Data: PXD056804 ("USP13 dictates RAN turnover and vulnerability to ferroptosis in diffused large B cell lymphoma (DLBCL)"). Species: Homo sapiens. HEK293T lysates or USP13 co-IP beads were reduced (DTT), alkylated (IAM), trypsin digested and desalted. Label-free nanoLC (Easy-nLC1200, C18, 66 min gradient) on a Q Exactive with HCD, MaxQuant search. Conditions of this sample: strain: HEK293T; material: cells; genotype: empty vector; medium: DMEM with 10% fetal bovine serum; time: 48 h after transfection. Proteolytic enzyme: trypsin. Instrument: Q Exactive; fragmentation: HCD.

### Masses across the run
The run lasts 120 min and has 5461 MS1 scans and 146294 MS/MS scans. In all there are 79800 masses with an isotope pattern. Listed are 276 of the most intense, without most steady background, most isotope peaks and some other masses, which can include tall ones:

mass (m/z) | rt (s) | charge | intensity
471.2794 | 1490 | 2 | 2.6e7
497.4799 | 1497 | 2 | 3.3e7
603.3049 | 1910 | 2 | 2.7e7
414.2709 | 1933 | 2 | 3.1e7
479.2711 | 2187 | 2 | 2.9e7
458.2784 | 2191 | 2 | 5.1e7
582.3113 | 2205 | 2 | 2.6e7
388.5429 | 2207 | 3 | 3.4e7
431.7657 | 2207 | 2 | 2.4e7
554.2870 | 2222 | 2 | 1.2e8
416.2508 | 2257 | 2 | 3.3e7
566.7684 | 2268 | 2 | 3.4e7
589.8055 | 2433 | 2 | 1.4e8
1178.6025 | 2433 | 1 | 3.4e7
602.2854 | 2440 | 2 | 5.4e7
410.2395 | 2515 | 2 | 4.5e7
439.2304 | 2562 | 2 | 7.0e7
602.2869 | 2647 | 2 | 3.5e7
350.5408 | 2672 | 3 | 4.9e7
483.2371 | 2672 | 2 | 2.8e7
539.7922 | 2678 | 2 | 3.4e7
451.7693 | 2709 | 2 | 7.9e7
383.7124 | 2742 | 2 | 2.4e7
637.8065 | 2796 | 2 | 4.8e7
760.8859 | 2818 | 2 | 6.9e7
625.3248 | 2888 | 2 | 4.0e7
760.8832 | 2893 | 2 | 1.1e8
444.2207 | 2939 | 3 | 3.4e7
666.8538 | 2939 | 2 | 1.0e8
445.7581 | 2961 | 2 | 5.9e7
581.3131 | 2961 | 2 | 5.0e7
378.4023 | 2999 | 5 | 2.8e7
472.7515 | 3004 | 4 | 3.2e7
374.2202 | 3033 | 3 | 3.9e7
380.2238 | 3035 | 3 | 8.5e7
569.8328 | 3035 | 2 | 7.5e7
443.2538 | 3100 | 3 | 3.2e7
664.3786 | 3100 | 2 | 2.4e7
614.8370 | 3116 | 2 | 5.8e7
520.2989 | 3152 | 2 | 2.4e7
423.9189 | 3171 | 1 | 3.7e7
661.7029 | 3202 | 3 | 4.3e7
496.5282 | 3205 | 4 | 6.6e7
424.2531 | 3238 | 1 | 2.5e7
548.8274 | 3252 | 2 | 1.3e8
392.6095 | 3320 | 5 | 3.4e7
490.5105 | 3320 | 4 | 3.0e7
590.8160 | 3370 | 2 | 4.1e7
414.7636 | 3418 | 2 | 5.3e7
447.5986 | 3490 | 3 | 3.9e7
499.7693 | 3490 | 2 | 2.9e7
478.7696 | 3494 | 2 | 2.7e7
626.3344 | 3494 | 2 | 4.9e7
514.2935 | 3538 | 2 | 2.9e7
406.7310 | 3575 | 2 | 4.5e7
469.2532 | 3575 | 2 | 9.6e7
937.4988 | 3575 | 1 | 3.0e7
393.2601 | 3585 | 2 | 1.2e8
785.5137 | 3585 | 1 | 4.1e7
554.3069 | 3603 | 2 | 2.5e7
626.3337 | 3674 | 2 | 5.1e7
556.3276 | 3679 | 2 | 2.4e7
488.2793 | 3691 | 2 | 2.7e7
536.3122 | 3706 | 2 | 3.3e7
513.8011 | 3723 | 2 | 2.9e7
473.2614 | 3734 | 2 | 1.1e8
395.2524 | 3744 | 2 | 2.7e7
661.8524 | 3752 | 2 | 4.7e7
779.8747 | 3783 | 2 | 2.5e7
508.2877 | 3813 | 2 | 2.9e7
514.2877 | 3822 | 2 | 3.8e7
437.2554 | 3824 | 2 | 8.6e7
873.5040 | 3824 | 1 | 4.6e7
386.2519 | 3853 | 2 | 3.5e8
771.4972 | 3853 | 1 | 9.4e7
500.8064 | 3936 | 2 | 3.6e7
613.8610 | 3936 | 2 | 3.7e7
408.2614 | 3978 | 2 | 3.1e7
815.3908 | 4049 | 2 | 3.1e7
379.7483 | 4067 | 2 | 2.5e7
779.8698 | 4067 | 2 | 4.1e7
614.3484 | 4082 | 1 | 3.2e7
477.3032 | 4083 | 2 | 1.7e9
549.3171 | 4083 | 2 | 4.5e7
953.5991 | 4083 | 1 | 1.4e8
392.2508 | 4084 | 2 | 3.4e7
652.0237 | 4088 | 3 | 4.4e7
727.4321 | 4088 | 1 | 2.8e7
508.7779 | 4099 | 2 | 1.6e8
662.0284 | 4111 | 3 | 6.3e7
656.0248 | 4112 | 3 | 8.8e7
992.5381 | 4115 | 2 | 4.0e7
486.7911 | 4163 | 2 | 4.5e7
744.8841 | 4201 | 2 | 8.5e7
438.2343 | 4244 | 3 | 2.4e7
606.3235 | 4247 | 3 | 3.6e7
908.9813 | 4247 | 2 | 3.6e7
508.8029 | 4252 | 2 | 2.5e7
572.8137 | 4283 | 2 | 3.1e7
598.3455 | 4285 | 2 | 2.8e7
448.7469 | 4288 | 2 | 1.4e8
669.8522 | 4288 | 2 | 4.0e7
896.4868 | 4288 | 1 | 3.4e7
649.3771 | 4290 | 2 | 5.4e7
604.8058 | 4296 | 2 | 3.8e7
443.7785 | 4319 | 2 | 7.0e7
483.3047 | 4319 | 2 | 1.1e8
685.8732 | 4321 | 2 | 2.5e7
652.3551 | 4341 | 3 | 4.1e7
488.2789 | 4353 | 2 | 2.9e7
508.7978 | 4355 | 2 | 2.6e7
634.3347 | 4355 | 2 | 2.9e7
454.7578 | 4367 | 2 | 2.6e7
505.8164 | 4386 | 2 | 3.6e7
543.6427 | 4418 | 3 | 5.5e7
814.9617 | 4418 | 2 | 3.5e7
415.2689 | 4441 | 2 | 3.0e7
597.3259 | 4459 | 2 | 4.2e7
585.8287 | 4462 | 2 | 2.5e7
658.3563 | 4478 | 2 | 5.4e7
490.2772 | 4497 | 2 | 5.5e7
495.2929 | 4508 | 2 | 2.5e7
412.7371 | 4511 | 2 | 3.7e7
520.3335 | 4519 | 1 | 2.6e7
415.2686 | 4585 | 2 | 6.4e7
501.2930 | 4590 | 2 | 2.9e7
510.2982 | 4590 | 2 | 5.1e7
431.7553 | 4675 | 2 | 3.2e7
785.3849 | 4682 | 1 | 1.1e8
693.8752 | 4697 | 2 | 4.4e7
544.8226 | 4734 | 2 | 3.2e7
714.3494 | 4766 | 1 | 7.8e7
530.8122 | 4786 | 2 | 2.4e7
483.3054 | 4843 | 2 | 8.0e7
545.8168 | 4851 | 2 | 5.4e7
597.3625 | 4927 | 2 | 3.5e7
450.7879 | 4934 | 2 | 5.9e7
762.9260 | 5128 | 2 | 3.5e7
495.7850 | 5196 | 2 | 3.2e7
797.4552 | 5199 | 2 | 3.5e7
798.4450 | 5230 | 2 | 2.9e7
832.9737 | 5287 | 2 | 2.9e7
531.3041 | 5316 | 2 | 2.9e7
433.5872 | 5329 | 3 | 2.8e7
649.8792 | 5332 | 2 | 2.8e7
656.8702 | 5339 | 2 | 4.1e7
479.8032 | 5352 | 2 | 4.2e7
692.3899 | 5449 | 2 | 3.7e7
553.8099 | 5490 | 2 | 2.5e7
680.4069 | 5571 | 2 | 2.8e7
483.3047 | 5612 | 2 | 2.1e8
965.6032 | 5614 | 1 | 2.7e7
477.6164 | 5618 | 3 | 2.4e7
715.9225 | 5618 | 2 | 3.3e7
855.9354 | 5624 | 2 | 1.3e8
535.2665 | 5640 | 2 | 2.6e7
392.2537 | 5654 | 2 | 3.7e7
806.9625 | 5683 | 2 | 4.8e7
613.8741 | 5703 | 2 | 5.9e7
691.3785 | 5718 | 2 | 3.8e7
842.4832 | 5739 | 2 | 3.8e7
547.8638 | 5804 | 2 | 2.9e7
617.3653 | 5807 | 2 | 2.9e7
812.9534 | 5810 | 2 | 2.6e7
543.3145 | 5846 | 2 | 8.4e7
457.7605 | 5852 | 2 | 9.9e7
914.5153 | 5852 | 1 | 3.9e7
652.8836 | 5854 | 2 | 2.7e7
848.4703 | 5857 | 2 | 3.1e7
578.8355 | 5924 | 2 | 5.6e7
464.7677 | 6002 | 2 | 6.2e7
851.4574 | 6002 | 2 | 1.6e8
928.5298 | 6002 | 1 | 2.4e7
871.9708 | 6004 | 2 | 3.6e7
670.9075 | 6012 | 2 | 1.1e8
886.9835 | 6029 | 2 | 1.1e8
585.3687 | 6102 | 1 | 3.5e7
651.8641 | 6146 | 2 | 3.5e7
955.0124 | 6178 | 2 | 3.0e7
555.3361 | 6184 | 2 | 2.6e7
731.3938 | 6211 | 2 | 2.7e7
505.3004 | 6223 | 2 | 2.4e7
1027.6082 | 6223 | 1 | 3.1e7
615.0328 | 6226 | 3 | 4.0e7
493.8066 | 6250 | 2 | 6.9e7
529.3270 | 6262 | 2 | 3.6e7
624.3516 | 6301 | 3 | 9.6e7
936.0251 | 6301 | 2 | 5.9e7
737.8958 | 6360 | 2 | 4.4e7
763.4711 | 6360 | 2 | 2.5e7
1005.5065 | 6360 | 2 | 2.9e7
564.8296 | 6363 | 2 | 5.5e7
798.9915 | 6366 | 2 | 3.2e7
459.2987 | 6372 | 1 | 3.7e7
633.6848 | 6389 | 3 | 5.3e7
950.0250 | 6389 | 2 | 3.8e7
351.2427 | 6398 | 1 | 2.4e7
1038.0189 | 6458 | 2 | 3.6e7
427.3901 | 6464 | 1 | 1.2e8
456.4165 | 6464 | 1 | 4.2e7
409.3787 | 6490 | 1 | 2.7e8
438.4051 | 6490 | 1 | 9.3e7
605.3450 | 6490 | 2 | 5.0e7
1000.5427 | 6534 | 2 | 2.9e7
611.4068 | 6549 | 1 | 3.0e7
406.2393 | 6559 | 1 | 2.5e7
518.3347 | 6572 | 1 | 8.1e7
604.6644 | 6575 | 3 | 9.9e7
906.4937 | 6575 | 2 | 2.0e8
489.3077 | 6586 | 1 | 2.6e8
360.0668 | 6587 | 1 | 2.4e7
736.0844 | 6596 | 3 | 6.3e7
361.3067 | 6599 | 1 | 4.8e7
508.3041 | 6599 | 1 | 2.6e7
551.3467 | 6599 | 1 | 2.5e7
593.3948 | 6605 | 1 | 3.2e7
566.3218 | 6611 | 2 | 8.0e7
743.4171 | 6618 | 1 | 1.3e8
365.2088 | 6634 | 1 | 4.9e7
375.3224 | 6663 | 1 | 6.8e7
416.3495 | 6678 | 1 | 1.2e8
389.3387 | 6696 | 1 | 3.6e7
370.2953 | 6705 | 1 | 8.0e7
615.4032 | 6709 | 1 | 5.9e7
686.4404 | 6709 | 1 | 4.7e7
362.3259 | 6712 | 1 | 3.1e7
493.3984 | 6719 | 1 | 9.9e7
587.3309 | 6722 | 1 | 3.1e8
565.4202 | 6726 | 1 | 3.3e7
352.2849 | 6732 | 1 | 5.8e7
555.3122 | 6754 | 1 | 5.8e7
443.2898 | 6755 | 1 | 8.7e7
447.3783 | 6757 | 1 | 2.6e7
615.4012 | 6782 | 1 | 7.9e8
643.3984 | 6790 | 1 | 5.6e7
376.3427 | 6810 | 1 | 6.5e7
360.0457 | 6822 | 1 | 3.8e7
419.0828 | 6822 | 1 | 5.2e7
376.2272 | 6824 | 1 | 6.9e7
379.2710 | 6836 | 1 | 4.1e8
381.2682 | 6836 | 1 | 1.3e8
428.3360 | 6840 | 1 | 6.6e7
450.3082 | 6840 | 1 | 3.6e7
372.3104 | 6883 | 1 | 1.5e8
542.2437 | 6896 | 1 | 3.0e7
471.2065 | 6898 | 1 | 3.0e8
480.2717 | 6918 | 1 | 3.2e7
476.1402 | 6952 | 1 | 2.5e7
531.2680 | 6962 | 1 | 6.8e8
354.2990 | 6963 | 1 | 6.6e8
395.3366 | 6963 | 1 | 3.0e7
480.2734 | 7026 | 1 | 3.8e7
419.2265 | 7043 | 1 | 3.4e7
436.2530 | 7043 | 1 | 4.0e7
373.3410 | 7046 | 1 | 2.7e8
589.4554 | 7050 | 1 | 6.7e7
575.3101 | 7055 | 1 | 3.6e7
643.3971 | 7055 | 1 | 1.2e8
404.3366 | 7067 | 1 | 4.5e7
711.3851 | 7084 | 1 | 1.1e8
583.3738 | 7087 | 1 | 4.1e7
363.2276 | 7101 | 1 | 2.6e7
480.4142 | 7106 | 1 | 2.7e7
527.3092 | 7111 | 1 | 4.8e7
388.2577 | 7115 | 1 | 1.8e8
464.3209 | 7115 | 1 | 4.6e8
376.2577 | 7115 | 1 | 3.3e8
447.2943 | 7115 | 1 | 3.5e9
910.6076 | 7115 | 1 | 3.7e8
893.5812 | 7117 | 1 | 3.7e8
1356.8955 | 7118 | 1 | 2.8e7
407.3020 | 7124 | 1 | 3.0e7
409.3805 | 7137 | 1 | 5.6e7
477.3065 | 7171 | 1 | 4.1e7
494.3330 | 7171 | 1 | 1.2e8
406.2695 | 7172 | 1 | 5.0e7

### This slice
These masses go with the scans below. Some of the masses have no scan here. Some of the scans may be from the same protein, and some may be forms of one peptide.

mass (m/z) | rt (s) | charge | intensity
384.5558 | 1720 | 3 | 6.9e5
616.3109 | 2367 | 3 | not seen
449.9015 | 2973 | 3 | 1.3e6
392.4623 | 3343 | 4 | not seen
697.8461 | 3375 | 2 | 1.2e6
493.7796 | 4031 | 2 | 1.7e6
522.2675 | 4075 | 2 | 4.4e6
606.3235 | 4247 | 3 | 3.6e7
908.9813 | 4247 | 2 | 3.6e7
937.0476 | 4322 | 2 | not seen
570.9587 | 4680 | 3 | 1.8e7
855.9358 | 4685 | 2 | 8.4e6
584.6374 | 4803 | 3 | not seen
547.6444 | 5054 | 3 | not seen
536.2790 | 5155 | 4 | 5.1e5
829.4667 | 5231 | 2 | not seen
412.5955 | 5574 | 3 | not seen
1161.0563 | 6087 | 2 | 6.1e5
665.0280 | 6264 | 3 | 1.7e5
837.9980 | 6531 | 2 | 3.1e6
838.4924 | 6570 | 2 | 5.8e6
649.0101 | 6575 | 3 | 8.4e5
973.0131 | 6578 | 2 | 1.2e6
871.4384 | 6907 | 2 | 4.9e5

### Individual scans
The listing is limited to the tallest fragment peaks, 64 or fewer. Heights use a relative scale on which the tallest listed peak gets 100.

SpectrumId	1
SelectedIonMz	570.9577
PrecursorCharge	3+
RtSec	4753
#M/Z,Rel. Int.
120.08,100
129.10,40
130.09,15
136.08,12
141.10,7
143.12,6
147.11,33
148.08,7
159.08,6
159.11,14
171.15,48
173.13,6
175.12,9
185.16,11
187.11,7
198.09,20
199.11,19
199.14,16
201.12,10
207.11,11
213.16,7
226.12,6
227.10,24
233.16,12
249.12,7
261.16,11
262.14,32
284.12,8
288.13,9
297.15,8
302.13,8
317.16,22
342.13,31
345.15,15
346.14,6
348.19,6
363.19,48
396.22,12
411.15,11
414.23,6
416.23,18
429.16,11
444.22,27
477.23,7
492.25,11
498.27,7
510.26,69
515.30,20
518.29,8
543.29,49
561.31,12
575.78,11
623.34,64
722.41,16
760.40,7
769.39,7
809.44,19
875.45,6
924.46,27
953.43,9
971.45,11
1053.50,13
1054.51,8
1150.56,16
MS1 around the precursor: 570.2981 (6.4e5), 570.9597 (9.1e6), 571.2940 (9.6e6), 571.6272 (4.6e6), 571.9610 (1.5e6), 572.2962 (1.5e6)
Likeliest peptide: PGLM[Oxidation]ALEVPEPLGEDK (prob. 0.50)
Protein: RNA-binding protein 42 (RBM42, Q9BTD8), if the peptide is right
Fragment annotation:
129.10 → y1-H2O
130.09 → y1-NH3
147.11 → y1
262.14 → y2
492.25 → y9++
543.29 → y5-H2O
561.31 → y5
769.39 → y7-H2O
809.44 → b8-H2O
924.46 → b9
1053.50 → b10
1054.51 → b10 13C
1150.56 → b11

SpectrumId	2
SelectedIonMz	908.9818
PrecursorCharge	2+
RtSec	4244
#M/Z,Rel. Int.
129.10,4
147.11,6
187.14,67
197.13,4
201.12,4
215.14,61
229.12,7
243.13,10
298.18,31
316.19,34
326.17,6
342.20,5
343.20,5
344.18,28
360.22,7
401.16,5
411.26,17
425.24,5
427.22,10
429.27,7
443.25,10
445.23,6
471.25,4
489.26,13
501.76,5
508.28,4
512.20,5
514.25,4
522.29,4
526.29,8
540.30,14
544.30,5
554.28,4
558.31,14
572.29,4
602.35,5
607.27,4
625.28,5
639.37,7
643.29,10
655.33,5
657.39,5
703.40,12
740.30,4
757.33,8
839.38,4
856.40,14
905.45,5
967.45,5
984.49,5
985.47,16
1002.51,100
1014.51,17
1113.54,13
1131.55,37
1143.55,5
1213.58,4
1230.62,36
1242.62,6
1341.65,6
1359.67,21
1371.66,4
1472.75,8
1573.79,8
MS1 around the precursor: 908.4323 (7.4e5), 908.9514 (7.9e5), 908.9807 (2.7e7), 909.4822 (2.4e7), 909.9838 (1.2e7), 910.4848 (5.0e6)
Likeliest peptide: LIDTTQINARDWSRK (prob. 0.85)
Fragment annotation:
129.10 → y1-H2O
147.11 → y1
342.20 → b3
425.24 → b4-H2O
443.25 → b4
508.28 → y8-NH3++
526.29 → b5-H2O
544.30 → b5
558.31 → y4-H2O
655.33 → b6-NH3
1014.51 → y8-H2O
1573.79 → y13-NH3

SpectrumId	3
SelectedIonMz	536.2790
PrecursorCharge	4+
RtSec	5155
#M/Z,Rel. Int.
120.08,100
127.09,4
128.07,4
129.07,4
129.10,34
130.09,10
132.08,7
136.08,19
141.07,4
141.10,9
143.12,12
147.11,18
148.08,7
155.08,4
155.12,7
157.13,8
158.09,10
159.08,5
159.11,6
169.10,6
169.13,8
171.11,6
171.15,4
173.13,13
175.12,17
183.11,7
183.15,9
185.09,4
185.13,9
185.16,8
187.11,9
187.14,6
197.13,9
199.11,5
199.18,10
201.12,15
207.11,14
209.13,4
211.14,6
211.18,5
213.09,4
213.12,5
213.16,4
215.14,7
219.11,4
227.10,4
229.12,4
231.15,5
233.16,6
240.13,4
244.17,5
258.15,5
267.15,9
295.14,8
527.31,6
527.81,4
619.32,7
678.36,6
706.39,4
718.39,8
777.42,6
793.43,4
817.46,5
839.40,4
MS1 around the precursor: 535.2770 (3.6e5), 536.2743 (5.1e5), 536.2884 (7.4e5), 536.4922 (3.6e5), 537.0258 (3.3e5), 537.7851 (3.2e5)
Likeliest peptide: IAWPPPTELGSSGSALEEGIK picked at isotope +3 (prob. 0.50); or PSEKDSVVSLESQKTPADPK (prob. 0.05)
Protein: LIM domain and actin-binding protein 1 (LIMA1, Q9UHB6), if the peptide is right
Fragment annotation, taking the likeliest candidate:
129.10 → y1-H2O
130.09 → y1-NH3
147.11 → y1
157.13 → a2
159.11 → y3++
185.13 → b2

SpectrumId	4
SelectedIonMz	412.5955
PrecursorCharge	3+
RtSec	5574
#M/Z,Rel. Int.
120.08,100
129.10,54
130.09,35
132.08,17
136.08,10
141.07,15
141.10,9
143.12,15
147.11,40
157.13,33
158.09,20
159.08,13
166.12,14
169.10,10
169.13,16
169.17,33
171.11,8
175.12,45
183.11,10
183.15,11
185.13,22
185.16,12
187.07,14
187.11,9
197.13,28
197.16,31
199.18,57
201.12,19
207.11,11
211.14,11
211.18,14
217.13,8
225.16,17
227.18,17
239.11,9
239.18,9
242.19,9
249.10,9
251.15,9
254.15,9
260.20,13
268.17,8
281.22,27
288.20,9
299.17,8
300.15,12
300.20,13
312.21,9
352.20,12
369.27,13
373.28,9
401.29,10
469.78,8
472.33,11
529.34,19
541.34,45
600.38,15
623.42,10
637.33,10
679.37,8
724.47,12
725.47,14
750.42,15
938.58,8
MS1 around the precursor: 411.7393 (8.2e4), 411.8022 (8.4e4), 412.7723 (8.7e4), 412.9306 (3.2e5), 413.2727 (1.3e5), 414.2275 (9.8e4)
Likeliest peptide: LLADVTHLLLK (prob. 0.99)
Protein: Protein zyg-11 homolog B (ZYG11B, Q9C0D3)
Fragment annotation:
129.10 → y1-H2O
130.09 → y1-NH3
147.11 → y1
199.18 → a2
227.18 → b2
242.19 → y2-H2O
260.20 → y2
300.15 → internal-LAD
312.21 → y5++
352.20 → internal-THL
373.28 → y3
469.78 → y8++
623.42 → y5
724.47 → y6
750.42 → b7
938.58 → y8

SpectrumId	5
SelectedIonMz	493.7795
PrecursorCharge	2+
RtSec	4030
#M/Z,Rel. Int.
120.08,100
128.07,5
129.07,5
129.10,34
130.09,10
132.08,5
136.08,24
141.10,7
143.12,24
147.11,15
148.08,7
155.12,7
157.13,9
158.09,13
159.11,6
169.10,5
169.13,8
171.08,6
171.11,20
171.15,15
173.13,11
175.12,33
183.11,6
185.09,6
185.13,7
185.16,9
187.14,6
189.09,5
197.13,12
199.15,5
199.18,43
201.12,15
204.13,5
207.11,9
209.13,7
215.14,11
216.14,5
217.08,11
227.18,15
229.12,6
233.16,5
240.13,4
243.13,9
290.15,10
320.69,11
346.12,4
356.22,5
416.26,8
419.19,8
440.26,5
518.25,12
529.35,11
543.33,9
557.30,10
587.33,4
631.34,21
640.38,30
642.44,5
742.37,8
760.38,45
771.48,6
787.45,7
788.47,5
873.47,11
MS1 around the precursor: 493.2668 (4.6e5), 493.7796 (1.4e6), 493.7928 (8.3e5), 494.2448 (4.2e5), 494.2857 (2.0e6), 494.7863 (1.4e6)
Likeliest peptide: LLQ[Deamidated]LVEDR (prob. 0.99)
Protein: Probable ATP-dependent RNA helicase DDX5 (DDX5, P17844)
Fragment annotation:
158.09 → y1-NH3
175.12 → y1
199.18 → a2
227.18 → b2
290.15 → y2
356.22 → b3
419.19 → y3
518.25 → y4
631.34 → y5
742.37 → y6-H2O
760.38 → y6
873.47 → y7

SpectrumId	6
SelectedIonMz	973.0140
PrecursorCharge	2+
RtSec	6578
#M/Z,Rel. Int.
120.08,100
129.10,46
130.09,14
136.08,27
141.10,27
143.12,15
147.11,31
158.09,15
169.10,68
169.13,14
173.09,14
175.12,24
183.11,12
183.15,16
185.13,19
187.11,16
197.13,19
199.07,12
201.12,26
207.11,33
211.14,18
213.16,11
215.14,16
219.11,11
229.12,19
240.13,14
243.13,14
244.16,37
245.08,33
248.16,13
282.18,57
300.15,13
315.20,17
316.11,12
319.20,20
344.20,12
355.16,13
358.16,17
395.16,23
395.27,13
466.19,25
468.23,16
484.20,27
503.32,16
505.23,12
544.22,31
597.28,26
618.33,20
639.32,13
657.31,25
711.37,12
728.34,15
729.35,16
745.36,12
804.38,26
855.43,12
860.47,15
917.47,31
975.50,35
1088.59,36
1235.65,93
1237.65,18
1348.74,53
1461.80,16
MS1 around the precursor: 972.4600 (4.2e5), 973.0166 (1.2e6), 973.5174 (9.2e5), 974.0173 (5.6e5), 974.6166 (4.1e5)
Likeliest peptide: EN[Deamidated]APAIIFIDEIDAIATK (prob. 0.98)
Protein: 26S proteasome regulatory subunit 6B (PSMC4, P43686)
Fragment annotation:
120.08 → immonium F
129.10 → y1-H2O
130.09 → y1-NH3
147.11 → y1
240.13 → internal-APA
245.08 → b2
248.16 → y2
282.18 → internal-PAI
300.15 → internal-IDA
316.11 → b3
319.20 → y3
355.16 → internal-N[Deamidated]APA
358.16 → internal-IDE
395.16 → b4-H2O
395.27 → internal-PAII
466.19 → b5-H2O
484.20 → b5
503.32 → y5
505.23 → internal-FIDE
597.28 → b6
860.47 → y8
975.50 → y9
1088.59 → y10
1235.65 → y11
1348.74 → y12
1461.80 → y13

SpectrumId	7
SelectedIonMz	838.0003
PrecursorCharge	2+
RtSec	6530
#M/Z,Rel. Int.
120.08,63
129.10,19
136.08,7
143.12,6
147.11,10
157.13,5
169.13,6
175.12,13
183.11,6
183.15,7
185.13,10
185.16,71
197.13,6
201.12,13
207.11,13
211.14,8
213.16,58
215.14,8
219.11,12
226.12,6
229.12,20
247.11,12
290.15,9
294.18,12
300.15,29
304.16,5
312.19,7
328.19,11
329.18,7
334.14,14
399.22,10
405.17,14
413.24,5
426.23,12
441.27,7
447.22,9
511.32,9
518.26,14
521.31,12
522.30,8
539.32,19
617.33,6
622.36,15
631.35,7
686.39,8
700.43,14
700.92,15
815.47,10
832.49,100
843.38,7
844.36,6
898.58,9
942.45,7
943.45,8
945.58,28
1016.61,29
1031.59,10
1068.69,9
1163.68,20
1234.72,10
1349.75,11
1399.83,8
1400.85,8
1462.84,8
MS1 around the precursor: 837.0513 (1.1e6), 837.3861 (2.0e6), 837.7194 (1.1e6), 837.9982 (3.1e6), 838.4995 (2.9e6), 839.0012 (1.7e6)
Likeliest peptide: LVLDAFALPLTNLFK (prob. 0.99)
Protein: Exportin-2 (CSE1L, P55060)
Fragment annotation:
120.08 → immonium F
129.10 → y1-H2O
147.11 → y1
157.13 → internal-AL-CO
183.15 → internal-LP-CO
185.13 → internal-AL
185.16 → a2
197.13 → internal-LT-H2O
201.12 → internal-LD-CO
211.14 → internal-LP
213.16 → b2
215.14 → internal-LT
219.11 → internal-AF
229.12 → internal-LD
290.15 → internal-AFA
294.18 → y2
300.15 → internal-LDA
312.19 → internal-PLT
328.19 → internal-VLD
329.18 → internal-LTN
334.14 → internal-DAF
399.22 → internal-VLDA
405.17 → internal-DAFA
426.23 → internal-PLTN
441.27 → b4
447.22 → internal-LDAF
521.31 → y4
539.32 → internal-PLTNL
622.36 → y5
686.39 → internal-PLTNLF
815.47 → y7-NH3
832.49 → y7
945.58 → y8
1016.61 → y9
1163.68 → y10
1234.72 → y11
1349.75 → y12
1462.84 → y13

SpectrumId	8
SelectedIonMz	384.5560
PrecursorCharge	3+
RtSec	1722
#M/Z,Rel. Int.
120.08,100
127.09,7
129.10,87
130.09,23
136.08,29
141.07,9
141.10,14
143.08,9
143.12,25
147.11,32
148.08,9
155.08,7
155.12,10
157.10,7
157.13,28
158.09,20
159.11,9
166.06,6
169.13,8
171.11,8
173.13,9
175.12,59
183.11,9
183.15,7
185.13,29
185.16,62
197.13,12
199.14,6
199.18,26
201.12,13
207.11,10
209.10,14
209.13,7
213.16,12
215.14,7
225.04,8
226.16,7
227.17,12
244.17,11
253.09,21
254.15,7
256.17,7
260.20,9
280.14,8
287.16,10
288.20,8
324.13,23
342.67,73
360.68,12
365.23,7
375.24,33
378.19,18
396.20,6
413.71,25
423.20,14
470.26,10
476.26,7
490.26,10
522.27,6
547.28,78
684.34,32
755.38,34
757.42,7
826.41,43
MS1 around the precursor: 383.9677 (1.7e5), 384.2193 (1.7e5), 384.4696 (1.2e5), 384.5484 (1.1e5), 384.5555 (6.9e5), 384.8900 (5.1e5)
Likeliest peptide: EINLVDAHLK (prob. 0.80); or YGIRGFPTIK (prob. 0.10)
Protein: B- and T-lymphocyte attenuator (BTLA, Q7Z6A9), if the peptide is right
Fragment annotation, taking the likeliest candidate:
129.10 → y1-H2O
130.09 → y1-NH3
147.11 → y1
215.14 → a2
260.20 → y2
470.26 → b4
684.34 → b6
755.38 → b7

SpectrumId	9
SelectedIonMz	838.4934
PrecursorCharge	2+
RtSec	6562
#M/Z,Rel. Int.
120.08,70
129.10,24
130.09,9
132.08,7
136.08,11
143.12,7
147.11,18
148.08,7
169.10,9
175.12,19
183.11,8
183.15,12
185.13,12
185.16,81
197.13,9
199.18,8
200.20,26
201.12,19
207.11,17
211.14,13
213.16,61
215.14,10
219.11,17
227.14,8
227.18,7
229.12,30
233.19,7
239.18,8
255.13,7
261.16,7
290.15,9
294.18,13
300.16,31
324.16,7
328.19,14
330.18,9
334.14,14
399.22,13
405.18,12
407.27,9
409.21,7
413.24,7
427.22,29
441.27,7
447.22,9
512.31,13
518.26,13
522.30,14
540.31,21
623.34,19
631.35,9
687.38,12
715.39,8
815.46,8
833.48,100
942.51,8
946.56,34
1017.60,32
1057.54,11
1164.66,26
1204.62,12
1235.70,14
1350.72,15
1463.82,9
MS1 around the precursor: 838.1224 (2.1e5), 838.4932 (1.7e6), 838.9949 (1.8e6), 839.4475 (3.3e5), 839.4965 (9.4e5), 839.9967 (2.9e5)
Against scan 7, this peptide measures about 0.99 Da heavier. The peaks in common include that scan's b2, b4, y1 and y2. Moved by the same mass: scan 7's y4 to 522.30, y5 to 623.34, y7 to 833.48, y8 to 946.56, y9 to 1017.60.
Likeliest peptide: LVLDAFALPLTN[Deamidated]LFK (prob. 0.99)
Protein: Exportin-2 (CSE1L, P55060)
Fragment annotation:
120.08 → immonium F
129.10 → y1-H2O
130.09 → y1-NH3
147.11 → y1
183.15 → internal-LP-CO
185.13 → internal-AL
185.16 → a2
197.13 → internal-LT-H2O
201.12 → internal-LD-CO
211.14 → internal-LP
213.16 → b2
215.14 → internal-LT
219.11 → internal-AF
229.12 → internal-LD
261.16 → internal-LF
290.15 → internal-AFA
294.18 → y2
300.16 → internal-LDA
328.19 → internal-VLD
334.14 → internal-DAF
399.22 → internal-VLDA
405.18 → internal-DAFA
407.27 → y3
427.22 → internal-PLTN[Deamidated]
441.27 → b4
447.22 → internal-LDAF
512.31 → b5
522.30 → y4
540.31 → internal-PLTN[Deamidated]L
623.34 → y5
687.38 → internal-PLTN[Deamidated]LF
815.46 → y7-H2O
833.48 → y7
946.56 → y8
1017.60 → y9
1164.66 → y10
1235.70 → y11
1350.72 → y12
1463.82 → y13

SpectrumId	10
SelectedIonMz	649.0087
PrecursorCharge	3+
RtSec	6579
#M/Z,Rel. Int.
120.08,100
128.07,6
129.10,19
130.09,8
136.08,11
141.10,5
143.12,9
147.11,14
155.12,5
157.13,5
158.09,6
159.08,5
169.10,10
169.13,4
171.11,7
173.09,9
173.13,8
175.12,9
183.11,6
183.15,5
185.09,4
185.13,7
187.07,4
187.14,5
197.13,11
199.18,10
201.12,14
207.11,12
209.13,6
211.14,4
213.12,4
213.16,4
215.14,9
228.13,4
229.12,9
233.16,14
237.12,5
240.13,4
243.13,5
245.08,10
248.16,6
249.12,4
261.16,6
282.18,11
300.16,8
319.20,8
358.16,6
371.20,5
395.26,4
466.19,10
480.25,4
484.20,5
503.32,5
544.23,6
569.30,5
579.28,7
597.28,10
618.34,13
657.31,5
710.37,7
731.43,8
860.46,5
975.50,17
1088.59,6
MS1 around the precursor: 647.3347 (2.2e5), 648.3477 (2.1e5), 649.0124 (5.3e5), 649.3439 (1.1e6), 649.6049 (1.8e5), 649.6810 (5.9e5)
Same neutral mass as scan 6, at another charge and at about the same time. Shared peaks include that scan's b6, y1, y2, y3, y5, y8, y9 and y10.
Likeliest peptide: EN[Deamidated]APAIIFIDEIDAIATK (prob. 0.98)
Protein: 26S proteasome regulatory subunit 6B (PSMC4, P43686)
Fragment annotation:
120.08 → immonium F
129.10 → y1-H2O
130.09 → y1-NH3
141.10 → internal-AP-CO
147.11 → y1
157.13 → internal-AI-CO
159.08 → internal-N[Deamidated]A-CO
169.10 → internal-AP
173.09 → internal-AT
185.13 → internal-AI
187.07 → internal-N[Deamidated]A
201.12 → internal-ID-CO
215.14 → internal-EI-CO
229.12 → internal-ID
233.16 → internal-IF-CO
240.13 → internal-APA
243.13 → internal-EI
245.08 → b2
248.16 → y2
261.16 → internal-IF
282.18 → internal-PAI
300.16 → internal-IDA
319.20 → y3
358.16 → internal-IDE
371.20 → internal-DAIA
395.26 → internal-PAII
466.19 → b5-H2O
484.20 → b5
503.32 → y5
569.30 → a6
579.28 → b6-H2O
597.28 → b6
618.34 → y6
710.37 → b7
731.43 → y7
860.46 → y8
975.50 → y9
1088.59 → y10

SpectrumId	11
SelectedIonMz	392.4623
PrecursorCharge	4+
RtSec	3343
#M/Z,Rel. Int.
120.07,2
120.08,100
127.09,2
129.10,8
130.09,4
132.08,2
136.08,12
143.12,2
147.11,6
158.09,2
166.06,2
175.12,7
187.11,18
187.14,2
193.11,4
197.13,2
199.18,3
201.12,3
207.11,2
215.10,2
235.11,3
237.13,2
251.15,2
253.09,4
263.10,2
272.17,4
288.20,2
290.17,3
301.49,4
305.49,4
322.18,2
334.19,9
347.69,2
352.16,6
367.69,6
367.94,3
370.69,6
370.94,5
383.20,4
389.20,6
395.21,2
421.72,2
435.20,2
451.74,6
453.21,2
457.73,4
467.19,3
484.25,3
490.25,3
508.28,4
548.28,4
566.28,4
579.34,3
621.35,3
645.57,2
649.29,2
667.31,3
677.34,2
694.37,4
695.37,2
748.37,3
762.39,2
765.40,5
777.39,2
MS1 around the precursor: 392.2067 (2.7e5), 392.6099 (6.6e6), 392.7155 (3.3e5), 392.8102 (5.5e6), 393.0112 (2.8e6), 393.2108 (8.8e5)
Likeliest peptide: HFPGHLLAWDFVK (prob. 0.90)
Protein: Leucyl-cystinyl aminopeptidase (LNPEP, Q9UIQ6)
Fragment annotation:
120.08 → immonium F
129.10 → y1-H2O
130.09 → y1-NH3
147.11 → y1
197.13 → y3++
235.11 → internal-DF-CO
251.15 → internal-HL
263.10 → internal-DF
347.69 → y5++
383.20 → y6++
490.25 → y4-H2O
508.28 → y4
677.34 → y5-NH3
694.37 → y5
695.37 → y5 13C
748.37 → y6-NH3
765.40 → y6

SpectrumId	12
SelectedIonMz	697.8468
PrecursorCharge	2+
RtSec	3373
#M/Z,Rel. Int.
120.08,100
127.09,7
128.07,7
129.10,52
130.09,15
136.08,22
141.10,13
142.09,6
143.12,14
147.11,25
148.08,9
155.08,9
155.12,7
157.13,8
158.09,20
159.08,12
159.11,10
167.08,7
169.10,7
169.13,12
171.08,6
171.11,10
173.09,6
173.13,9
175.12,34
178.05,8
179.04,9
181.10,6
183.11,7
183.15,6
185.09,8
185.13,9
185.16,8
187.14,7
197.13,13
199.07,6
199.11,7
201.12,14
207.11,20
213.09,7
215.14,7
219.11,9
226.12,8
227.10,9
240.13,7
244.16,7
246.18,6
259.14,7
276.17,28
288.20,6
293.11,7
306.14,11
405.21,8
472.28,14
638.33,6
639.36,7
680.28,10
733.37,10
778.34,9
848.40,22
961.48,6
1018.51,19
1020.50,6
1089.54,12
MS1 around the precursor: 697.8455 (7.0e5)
Likeliest peptide: TGFAGIDSSSPEVK (prob. 0.99)
Protein: Poly(rC)-binding protein 1 (PCBP1, Q15365)
Fragment annotation:
120.08 → immonium F
129.10 → y1-H2O
130.09 → y1-NH3
147.11 → y1
159.08 → b2
246.18 → y2
306.14 → b3
472.28 → y4
733.37 → y7
848.40 → y8
961.48 → y9
1018.51 → y10
1089.54 → y11

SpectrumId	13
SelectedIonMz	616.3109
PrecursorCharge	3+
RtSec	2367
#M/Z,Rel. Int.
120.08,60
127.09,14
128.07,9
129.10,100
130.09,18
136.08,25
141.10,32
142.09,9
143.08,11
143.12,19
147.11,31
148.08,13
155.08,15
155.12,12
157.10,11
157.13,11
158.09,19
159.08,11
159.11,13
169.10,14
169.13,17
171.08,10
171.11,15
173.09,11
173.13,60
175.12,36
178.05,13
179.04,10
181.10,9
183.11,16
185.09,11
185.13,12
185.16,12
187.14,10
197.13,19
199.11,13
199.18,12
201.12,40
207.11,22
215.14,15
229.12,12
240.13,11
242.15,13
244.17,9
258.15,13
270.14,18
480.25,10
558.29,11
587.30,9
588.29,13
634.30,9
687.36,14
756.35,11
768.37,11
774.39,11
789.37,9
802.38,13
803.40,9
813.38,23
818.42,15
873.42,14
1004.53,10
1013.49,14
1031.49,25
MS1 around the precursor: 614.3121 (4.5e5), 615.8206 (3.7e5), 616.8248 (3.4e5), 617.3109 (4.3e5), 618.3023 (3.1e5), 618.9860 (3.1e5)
Likeliest peptide: QVSNMVAKNAEM[Oxidation]HKNK picked at isotope +2 (prob. 0.40); or Q[Deamidated]VSNMVAKNAEM[Oxidation]HKNK picked at isotope +1 (prob. 0.30); or QVSN[Deamidated]MVAKNAEM[Oxidation]HKNK picked at isotope +1 (prob. 0.05)
Protein: DNA-dependent protein kinase catalytic subunit (PRKDC, P78527), if the peptide is right
Fragment annotation, taking the likeliest candidate:
129.10 → y1-H2O
130.09 → y1-NH3
147.11 → y1
558.29 → y9++
802.38 → y6
803.40 → y6 13C
873.42 → y7

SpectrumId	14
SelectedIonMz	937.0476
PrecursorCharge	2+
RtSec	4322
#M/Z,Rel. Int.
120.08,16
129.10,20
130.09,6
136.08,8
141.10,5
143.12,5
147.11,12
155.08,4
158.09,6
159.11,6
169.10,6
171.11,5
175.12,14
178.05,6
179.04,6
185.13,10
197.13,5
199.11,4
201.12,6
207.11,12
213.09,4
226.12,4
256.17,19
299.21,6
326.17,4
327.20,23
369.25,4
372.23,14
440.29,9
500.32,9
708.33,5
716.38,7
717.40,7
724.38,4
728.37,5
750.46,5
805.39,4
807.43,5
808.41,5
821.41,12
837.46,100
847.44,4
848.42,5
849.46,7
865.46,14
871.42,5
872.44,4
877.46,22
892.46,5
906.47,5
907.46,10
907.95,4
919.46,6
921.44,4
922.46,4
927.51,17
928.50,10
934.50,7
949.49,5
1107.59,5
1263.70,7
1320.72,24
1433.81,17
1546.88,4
Likeliest peptide: LAAAILGGVDQ[Deamidated]IHIKPGAK (prob. 0.95)
Protein: rRNA 2'-O-methyltransferase fibrillarin (FBL, P22087)
Fragment annotation:
129.10 → y1-H2O
130.09 → y1-NH3
147.11 → y1
185.13 → b2
201.12 → y2-NH3
226.12 → internal-PGA
256.17 → b3
299.21 → a4
327.20 → b4
369.25 → internal-AAIL
372.23 → y4
440.29 → b5
500.32 → y5
750.46 → y7
1263.70 → y12
1320.72 → y13
1433.81 → y14
1546.88 → y15

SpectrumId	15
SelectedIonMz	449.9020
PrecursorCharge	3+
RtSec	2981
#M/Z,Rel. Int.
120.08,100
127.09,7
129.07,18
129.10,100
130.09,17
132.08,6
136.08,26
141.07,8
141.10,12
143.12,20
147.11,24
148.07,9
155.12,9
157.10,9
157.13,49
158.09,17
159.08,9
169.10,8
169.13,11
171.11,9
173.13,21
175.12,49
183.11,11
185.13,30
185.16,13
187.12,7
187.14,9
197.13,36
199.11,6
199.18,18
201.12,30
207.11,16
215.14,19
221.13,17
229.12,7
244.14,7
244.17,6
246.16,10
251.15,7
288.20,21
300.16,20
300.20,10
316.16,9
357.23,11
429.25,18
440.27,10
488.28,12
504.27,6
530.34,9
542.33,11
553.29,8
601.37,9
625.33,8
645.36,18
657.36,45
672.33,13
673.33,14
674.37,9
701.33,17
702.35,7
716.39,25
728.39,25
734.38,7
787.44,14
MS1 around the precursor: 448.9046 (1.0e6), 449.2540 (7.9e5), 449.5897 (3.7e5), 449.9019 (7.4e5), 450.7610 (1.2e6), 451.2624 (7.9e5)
Likeliest peptide: NARAM[Oxidation]ADALLER picked at isotope +1 (prob. 0.90)
Protein: Serine hydroxymethyltransferase, mitochondrial (SHMT2, P34897)
Fragment annotation:
158.09 → a2
175.12 → y1
207.11 → b4++
316.16 → b6++
530.34 → y4
601.37 → y5
716.39 → y6
787.44 → y7

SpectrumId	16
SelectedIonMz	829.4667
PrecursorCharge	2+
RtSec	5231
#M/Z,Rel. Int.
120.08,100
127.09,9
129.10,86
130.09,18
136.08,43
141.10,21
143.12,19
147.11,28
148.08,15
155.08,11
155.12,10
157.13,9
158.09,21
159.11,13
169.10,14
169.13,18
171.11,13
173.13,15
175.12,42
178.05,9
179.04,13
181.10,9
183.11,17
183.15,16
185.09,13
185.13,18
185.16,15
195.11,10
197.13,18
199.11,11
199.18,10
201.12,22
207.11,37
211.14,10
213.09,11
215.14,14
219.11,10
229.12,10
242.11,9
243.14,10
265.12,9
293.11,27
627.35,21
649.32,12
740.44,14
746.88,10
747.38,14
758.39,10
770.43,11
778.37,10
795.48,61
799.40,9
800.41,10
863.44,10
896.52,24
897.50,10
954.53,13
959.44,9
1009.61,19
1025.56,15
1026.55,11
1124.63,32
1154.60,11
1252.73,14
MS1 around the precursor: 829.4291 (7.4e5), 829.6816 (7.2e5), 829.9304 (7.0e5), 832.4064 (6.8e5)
Likeliest peptide: KQKASSEGTIPQVQR picked at isotope +1 (prob. 0.60); or PTSVLLRGSDSEKLR (prob. 0.20)
Protein: U3 small nucleolar RNA-associated protein 14 homolog A (UTP14A, Q9BVJ6), if the peptide is right
Fragment annotation, taking the likeliest candidate:
158.09 → y1-NH3
175.12 → y1
627.35 → y5
740.44 → y6
799.40 → b8-NH3

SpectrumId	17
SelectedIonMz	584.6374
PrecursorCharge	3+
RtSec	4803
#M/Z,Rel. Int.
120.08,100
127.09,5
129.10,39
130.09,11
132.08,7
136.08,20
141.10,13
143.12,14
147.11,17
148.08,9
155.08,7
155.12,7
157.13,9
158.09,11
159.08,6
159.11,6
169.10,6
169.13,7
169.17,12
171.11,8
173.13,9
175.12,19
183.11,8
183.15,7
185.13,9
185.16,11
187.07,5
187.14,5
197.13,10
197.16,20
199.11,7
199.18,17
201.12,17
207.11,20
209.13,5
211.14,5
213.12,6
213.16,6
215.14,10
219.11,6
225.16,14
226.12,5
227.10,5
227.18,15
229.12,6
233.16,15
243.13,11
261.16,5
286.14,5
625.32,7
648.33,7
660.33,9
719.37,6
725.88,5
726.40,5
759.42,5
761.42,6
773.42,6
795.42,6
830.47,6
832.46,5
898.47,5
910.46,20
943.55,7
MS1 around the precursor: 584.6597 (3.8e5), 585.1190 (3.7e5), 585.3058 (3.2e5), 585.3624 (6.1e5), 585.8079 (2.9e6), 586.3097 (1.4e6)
Likeliest peptide: LGAAAADAVTGRTEEYR picked at isotope +1 (prob. 0.75); or AYAFFVTATYESLLR (prob. 0.05)
Protein: Serine/threonine-protein kinase WNK1 (WNK1, Q9H4A3), if the peptide is right
Fragment annotation, taking the likeliest candidate:
136.08 → immonium Y
143.12 → a2
158.09 → y1-NH3
171.11 → b2
175.12 → y1
898.47 → b11
910.46 → y7

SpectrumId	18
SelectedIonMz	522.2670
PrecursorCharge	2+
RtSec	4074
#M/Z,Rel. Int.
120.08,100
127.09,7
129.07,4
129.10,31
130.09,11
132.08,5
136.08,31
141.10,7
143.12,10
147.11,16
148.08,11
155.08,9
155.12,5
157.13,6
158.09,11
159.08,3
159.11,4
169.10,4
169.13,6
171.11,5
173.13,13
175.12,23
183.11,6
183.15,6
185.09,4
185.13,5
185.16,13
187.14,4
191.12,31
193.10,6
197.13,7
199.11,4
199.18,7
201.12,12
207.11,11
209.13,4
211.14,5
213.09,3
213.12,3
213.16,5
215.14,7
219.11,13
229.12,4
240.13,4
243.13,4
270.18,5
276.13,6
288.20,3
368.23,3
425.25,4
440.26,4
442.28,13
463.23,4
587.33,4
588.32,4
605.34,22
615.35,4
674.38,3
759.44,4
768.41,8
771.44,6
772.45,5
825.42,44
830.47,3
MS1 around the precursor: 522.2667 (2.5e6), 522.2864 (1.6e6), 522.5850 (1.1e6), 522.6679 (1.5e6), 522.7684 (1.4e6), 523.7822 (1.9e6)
Likeliest peptide: AFGYYGPLR (prob. 0.99)
Protein: Serine/arginine-rich splicing factor 3 (SRSF3, P84103)
Fragment annotation:
120.08 → immonium F
127.09 → internal-GP-CO
136.08 → immonium Y
155.08 → internal-GP
158.09 → y1-NH3
175.12 → y1
183.15 → internal-PL-CO
191.12 → a2
211.14 → internal-PL
219.11 → b2
276.13 → b3
288.20 → y2
368.23 → y3-NH3
425.25 → y4-NH3
442.28 → y4
588.32 → y5-NH3
605.34 → y5
768.41 → y6
825.42 → y7

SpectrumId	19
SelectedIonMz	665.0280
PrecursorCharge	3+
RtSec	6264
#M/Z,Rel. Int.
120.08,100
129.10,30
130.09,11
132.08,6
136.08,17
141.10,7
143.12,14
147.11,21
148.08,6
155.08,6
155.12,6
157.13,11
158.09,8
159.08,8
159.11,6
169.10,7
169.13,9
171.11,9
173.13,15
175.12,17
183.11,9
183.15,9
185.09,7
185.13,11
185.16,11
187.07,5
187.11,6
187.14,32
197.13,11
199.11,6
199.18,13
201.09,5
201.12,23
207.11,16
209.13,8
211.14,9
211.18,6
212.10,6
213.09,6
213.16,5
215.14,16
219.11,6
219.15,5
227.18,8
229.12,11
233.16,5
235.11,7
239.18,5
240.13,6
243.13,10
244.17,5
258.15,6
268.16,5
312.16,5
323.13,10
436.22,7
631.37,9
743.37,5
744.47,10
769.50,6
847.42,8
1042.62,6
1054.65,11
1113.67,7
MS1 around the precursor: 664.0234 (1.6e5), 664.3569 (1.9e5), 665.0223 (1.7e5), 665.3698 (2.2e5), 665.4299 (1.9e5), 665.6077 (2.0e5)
Likeliest peptide: LDGTLFQKSGVISGGASDLK (prob. 0.60)
Protein: Structural maintenance of chromosomes protein 1A (SMC1A, Q14683), if the peptide is right
Fragment annotation:
120.08 → immonium F
129.10 → y1-H2O
130.09 → y1-NH3
147.11 → y1
201.12 → a2
229.12 → b2
258.15 → a3
847.42 → y9

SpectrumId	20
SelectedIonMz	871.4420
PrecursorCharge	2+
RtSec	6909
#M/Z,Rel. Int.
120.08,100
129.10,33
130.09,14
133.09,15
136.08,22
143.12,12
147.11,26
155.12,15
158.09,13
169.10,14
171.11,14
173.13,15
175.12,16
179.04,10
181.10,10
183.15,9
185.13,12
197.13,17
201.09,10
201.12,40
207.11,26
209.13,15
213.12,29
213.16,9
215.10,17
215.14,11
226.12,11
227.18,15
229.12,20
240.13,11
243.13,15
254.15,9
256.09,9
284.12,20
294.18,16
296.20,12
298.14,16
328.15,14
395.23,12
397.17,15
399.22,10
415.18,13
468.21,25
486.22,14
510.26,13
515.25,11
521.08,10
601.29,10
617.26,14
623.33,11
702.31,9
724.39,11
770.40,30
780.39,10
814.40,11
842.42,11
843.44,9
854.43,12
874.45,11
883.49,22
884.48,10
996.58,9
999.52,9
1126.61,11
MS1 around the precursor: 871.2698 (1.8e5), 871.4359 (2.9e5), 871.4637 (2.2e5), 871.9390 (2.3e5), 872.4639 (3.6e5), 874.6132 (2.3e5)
Likeliest peptide: [Acetyl]-AVDSAMELLFLDTFK (prob. 0.99)
Protein: Protein virilizer homolog (VIRMA, Q69YN4)
Fragment annotation:
120.08 → immonium F
129.10 → y1-H2O
130.09 → y1-NH3
147.11 → y1
185.13 → a2
213.12 → b2
294.18 → y2
328.15 → b3
395.23 → y3
397.17 → b4-H2O
415.18 → b4
468.21 → b5-H2O
486.22 → b5
510.26 → y4
617.26 → b6
623.33 → y5
770.40 → y6
883.49 → y7
996.58 → y8

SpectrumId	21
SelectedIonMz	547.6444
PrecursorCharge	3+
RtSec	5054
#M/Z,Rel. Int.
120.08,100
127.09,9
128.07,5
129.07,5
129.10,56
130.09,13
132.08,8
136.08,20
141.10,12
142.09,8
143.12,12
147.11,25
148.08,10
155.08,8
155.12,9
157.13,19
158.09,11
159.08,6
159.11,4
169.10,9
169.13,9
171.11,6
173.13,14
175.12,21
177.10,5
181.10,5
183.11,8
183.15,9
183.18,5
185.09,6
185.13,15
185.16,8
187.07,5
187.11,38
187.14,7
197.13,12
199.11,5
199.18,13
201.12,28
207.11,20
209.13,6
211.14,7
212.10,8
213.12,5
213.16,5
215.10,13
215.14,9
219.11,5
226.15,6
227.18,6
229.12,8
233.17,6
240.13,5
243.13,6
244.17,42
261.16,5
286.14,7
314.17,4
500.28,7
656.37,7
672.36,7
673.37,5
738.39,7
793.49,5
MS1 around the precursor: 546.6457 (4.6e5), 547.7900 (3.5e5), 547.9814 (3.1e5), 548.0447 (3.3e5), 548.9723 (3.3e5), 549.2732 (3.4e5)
Likeliest peptide: LLNFLM[Oxidation]KHVFHPK picked at isotope +1 (prob. 0.70)
Protein: DNA-dependent protein kinase catalytic subunit (PRKDC, P78527), if the peptide is right
Fragment annotation:
120.08 → immonium F
129.10 → y1-H2O
130.09 → y1-NH3
147.11 → y1
199.18 → a2
226.15 → y2-H2O
227.18 → b2
244.17 → y2
314.17 → y5++
738.39 → b12-H2O++

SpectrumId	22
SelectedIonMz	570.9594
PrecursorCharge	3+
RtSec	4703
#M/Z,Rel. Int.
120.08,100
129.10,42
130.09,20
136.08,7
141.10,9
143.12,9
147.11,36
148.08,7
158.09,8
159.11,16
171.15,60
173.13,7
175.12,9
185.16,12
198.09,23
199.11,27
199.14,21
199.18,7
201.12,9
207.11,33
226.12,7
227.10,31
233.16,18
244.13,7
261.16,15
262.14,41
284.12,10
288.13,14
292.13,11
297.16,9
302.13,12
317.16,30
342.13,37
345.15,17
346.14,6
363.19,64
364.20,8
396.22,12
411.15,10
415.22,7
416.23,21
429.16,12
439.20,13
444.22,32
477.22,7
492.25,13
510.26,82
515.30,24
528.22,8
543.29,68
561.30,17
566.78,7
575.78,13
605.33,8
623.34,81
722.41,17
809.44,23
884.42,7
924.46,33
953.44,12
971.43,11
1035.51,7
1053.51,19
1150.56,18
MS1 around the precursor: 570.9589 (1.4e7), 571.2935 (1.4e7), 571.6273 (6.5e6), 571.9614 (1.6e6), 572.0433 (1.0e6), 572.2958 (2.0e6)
Likeliest peptide: PGLM[Oxidation]ALEVPEPLGEDK (prob. 0.95); or P[Oxidation]GLMALEVPEPLGEDK (prob. 0.05)
Protein: RNA-binding protein 42 (RBM42, Q9BTD8)
Fragment annotation, taking the likeliest candidate:
129.10 → y1-H2O
130.09 → y1-NH3
147.11 → y1
244.13 → y2-H2O
262.14 → y2
492.25 → y9++
543.29 → y5-H2O
561.30 → y5
809.44 → b8-H2O
884.42 → y8
924.46 → b9
1035.51 → b10-H2O
1053.51 → b10
1150.56 → b11

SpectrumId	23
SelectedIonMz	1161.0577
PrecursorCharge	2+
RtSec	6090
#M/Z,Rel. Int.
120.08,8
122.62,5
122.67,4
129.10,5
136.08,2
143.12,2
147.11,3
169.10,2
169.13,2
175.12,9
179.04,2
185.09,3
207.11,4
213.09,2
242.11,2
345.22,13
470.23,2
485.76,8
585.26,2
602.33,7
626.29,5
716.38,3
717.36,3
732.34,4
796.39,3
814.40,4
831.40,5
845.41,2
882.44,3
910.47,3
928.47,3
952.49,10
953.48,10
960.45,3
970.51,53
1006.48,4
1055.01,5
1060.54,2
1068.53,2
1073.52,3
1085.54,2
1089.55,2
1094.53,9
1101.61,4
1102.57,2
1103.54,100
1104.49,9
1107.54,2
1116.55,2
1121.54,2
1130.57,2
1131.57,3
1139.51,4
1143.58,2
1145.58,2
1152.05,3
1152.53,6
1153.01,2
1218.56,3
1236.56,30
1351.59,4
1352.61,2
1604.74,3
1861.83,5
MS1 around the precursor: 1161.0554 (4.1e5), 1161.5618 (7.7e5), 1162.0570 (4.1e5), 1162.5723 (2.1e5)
Likeliest peptide: N[Deamidated]PPGFAFVEFEDPRDAADAVR (prob. 0.99)
Protein: Serine/arginine-rich splicing factor 3 (SRSF3, P84103)
Fragment annotation:
120.08 → immonium F
175.12 → y1
185.09 → a2
213.09 → b2
345.22 → y3
470.23 → internal-PPGFA
602.33 → y6
626.29 → internal-PRDAAD
717.36 → y7
732.34 → b7
831.40 → b8
952.49 → y9-H2O
953.48 → y9-NH3
960.45 → b9
970.51 → y9
1006.48 → y18++
1055.01 → y19++
1085.54 → y10
1094.53 → y20-H2O++
1103.54 → y20++
1152.05 → precursor-H2O++
1152.53 → precursor-NH3++
1153.01 → precursor-NH3++ 13C
1218.56 → b11-H2O
1236.56 → b11
1351.59 → b12
1604.74 → b14
1861.83 → b17

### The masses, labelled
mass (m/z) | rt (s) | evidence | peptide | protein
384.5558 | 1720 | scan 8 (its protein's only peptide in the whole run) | EINLVDAHLK (uncertain) | BTLA, if the peptide is right (rests on one peptide)
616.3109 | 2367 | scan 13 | QVSNMVAKNAEM[Oxidation]HKNK picked at isotope +2 (only a guess) | PRKDC, if the peptide is right
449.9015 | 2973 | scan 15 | NARAM[Oxidation]ADALLER picked at isotope +1 | SHMT2
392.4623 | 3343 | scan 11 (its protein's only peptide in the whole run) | HFPGHLLAWDFVK | LNPEP (rests on one peptide)
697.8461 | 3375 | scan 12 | TGFAGIDSSSPEVK | PCBP1
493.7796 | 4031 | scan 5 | LLQ[Deamidated]LVEDR | DDX5
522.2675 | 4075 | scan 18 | AFGYYGPLR | SRSF3
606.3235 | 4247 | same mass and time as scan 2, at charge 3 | LIDTTQINARDWSRK | -
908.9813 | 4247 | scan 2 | LIDTTQINARDWSRK | -
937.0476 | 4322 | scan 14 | LAAAILGGVDQ[Deamidated]IHIKPGAK | FBL
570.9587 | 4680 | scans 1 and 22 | PGLM[Oxidation]ALEVPEPLGEDK (site uncertain) | RBM42
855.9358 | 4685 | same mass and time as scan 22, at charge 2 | PGLM[Oxidation]ALEVPEPLGEDK (site uncertain) | RBM42
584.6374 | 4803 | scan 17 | LGAAAADAVTGRTEEYR picked at isotope +1 (uncertain) | WNK1, if the peptide is right
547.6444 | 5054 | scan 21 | LLNFLM[Oxidation]KHVFHPK picked at isotope +1 (uncertain) | PRKDC, if the peptide is right
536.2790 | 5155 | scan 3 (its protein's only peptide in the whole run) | IAWPPPTELGSSGSALEEGIK picked at isotope +3 (uncertain) | LIMA1, if the peptide is right (rests on one peptide)
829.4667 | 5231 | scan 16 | KQKASSEGTIPQVQR picked at isotope +1 (uncertain) | UTP14A, if the peptide is right
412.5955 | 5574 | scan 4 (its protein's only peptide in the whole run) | LLADVTHLLLK | ZYG11B (rests on one peptide)
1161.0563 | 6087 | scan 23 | N[Deamidated]PPGFAFVEFEDPRDAADAVR | SRSF3
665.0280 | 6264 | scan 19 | LDGTLFQKSGVISGGASDLK (uncertain) | SMC1A, if the peptide is right
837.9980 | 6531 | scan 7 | LVLDAFALPLTNLFK | CSE1L
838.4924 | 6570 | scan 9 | LVLDAFALPLTN[Deamidated]LFK | CSE1L
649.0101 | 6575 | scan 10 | EN[Deamidated]APAIIFIDEIDAIATK | PSMC4
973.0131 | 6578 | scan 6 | EN[Deamidated]APAIIFIDEIDAIATK | PSMC4
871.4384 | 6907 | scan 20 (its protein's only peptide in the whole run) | [Acetyl]-AVDSAMELLFLDTFK | VIRMA (rests on one peptide)

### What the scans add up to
- Scans 18 and 23: 2 peptides of Serine/arginine-rich splicing factor 3 (SRSF3, P84103). These scans cover residues 29-37 and 44-64 of its 164 residues.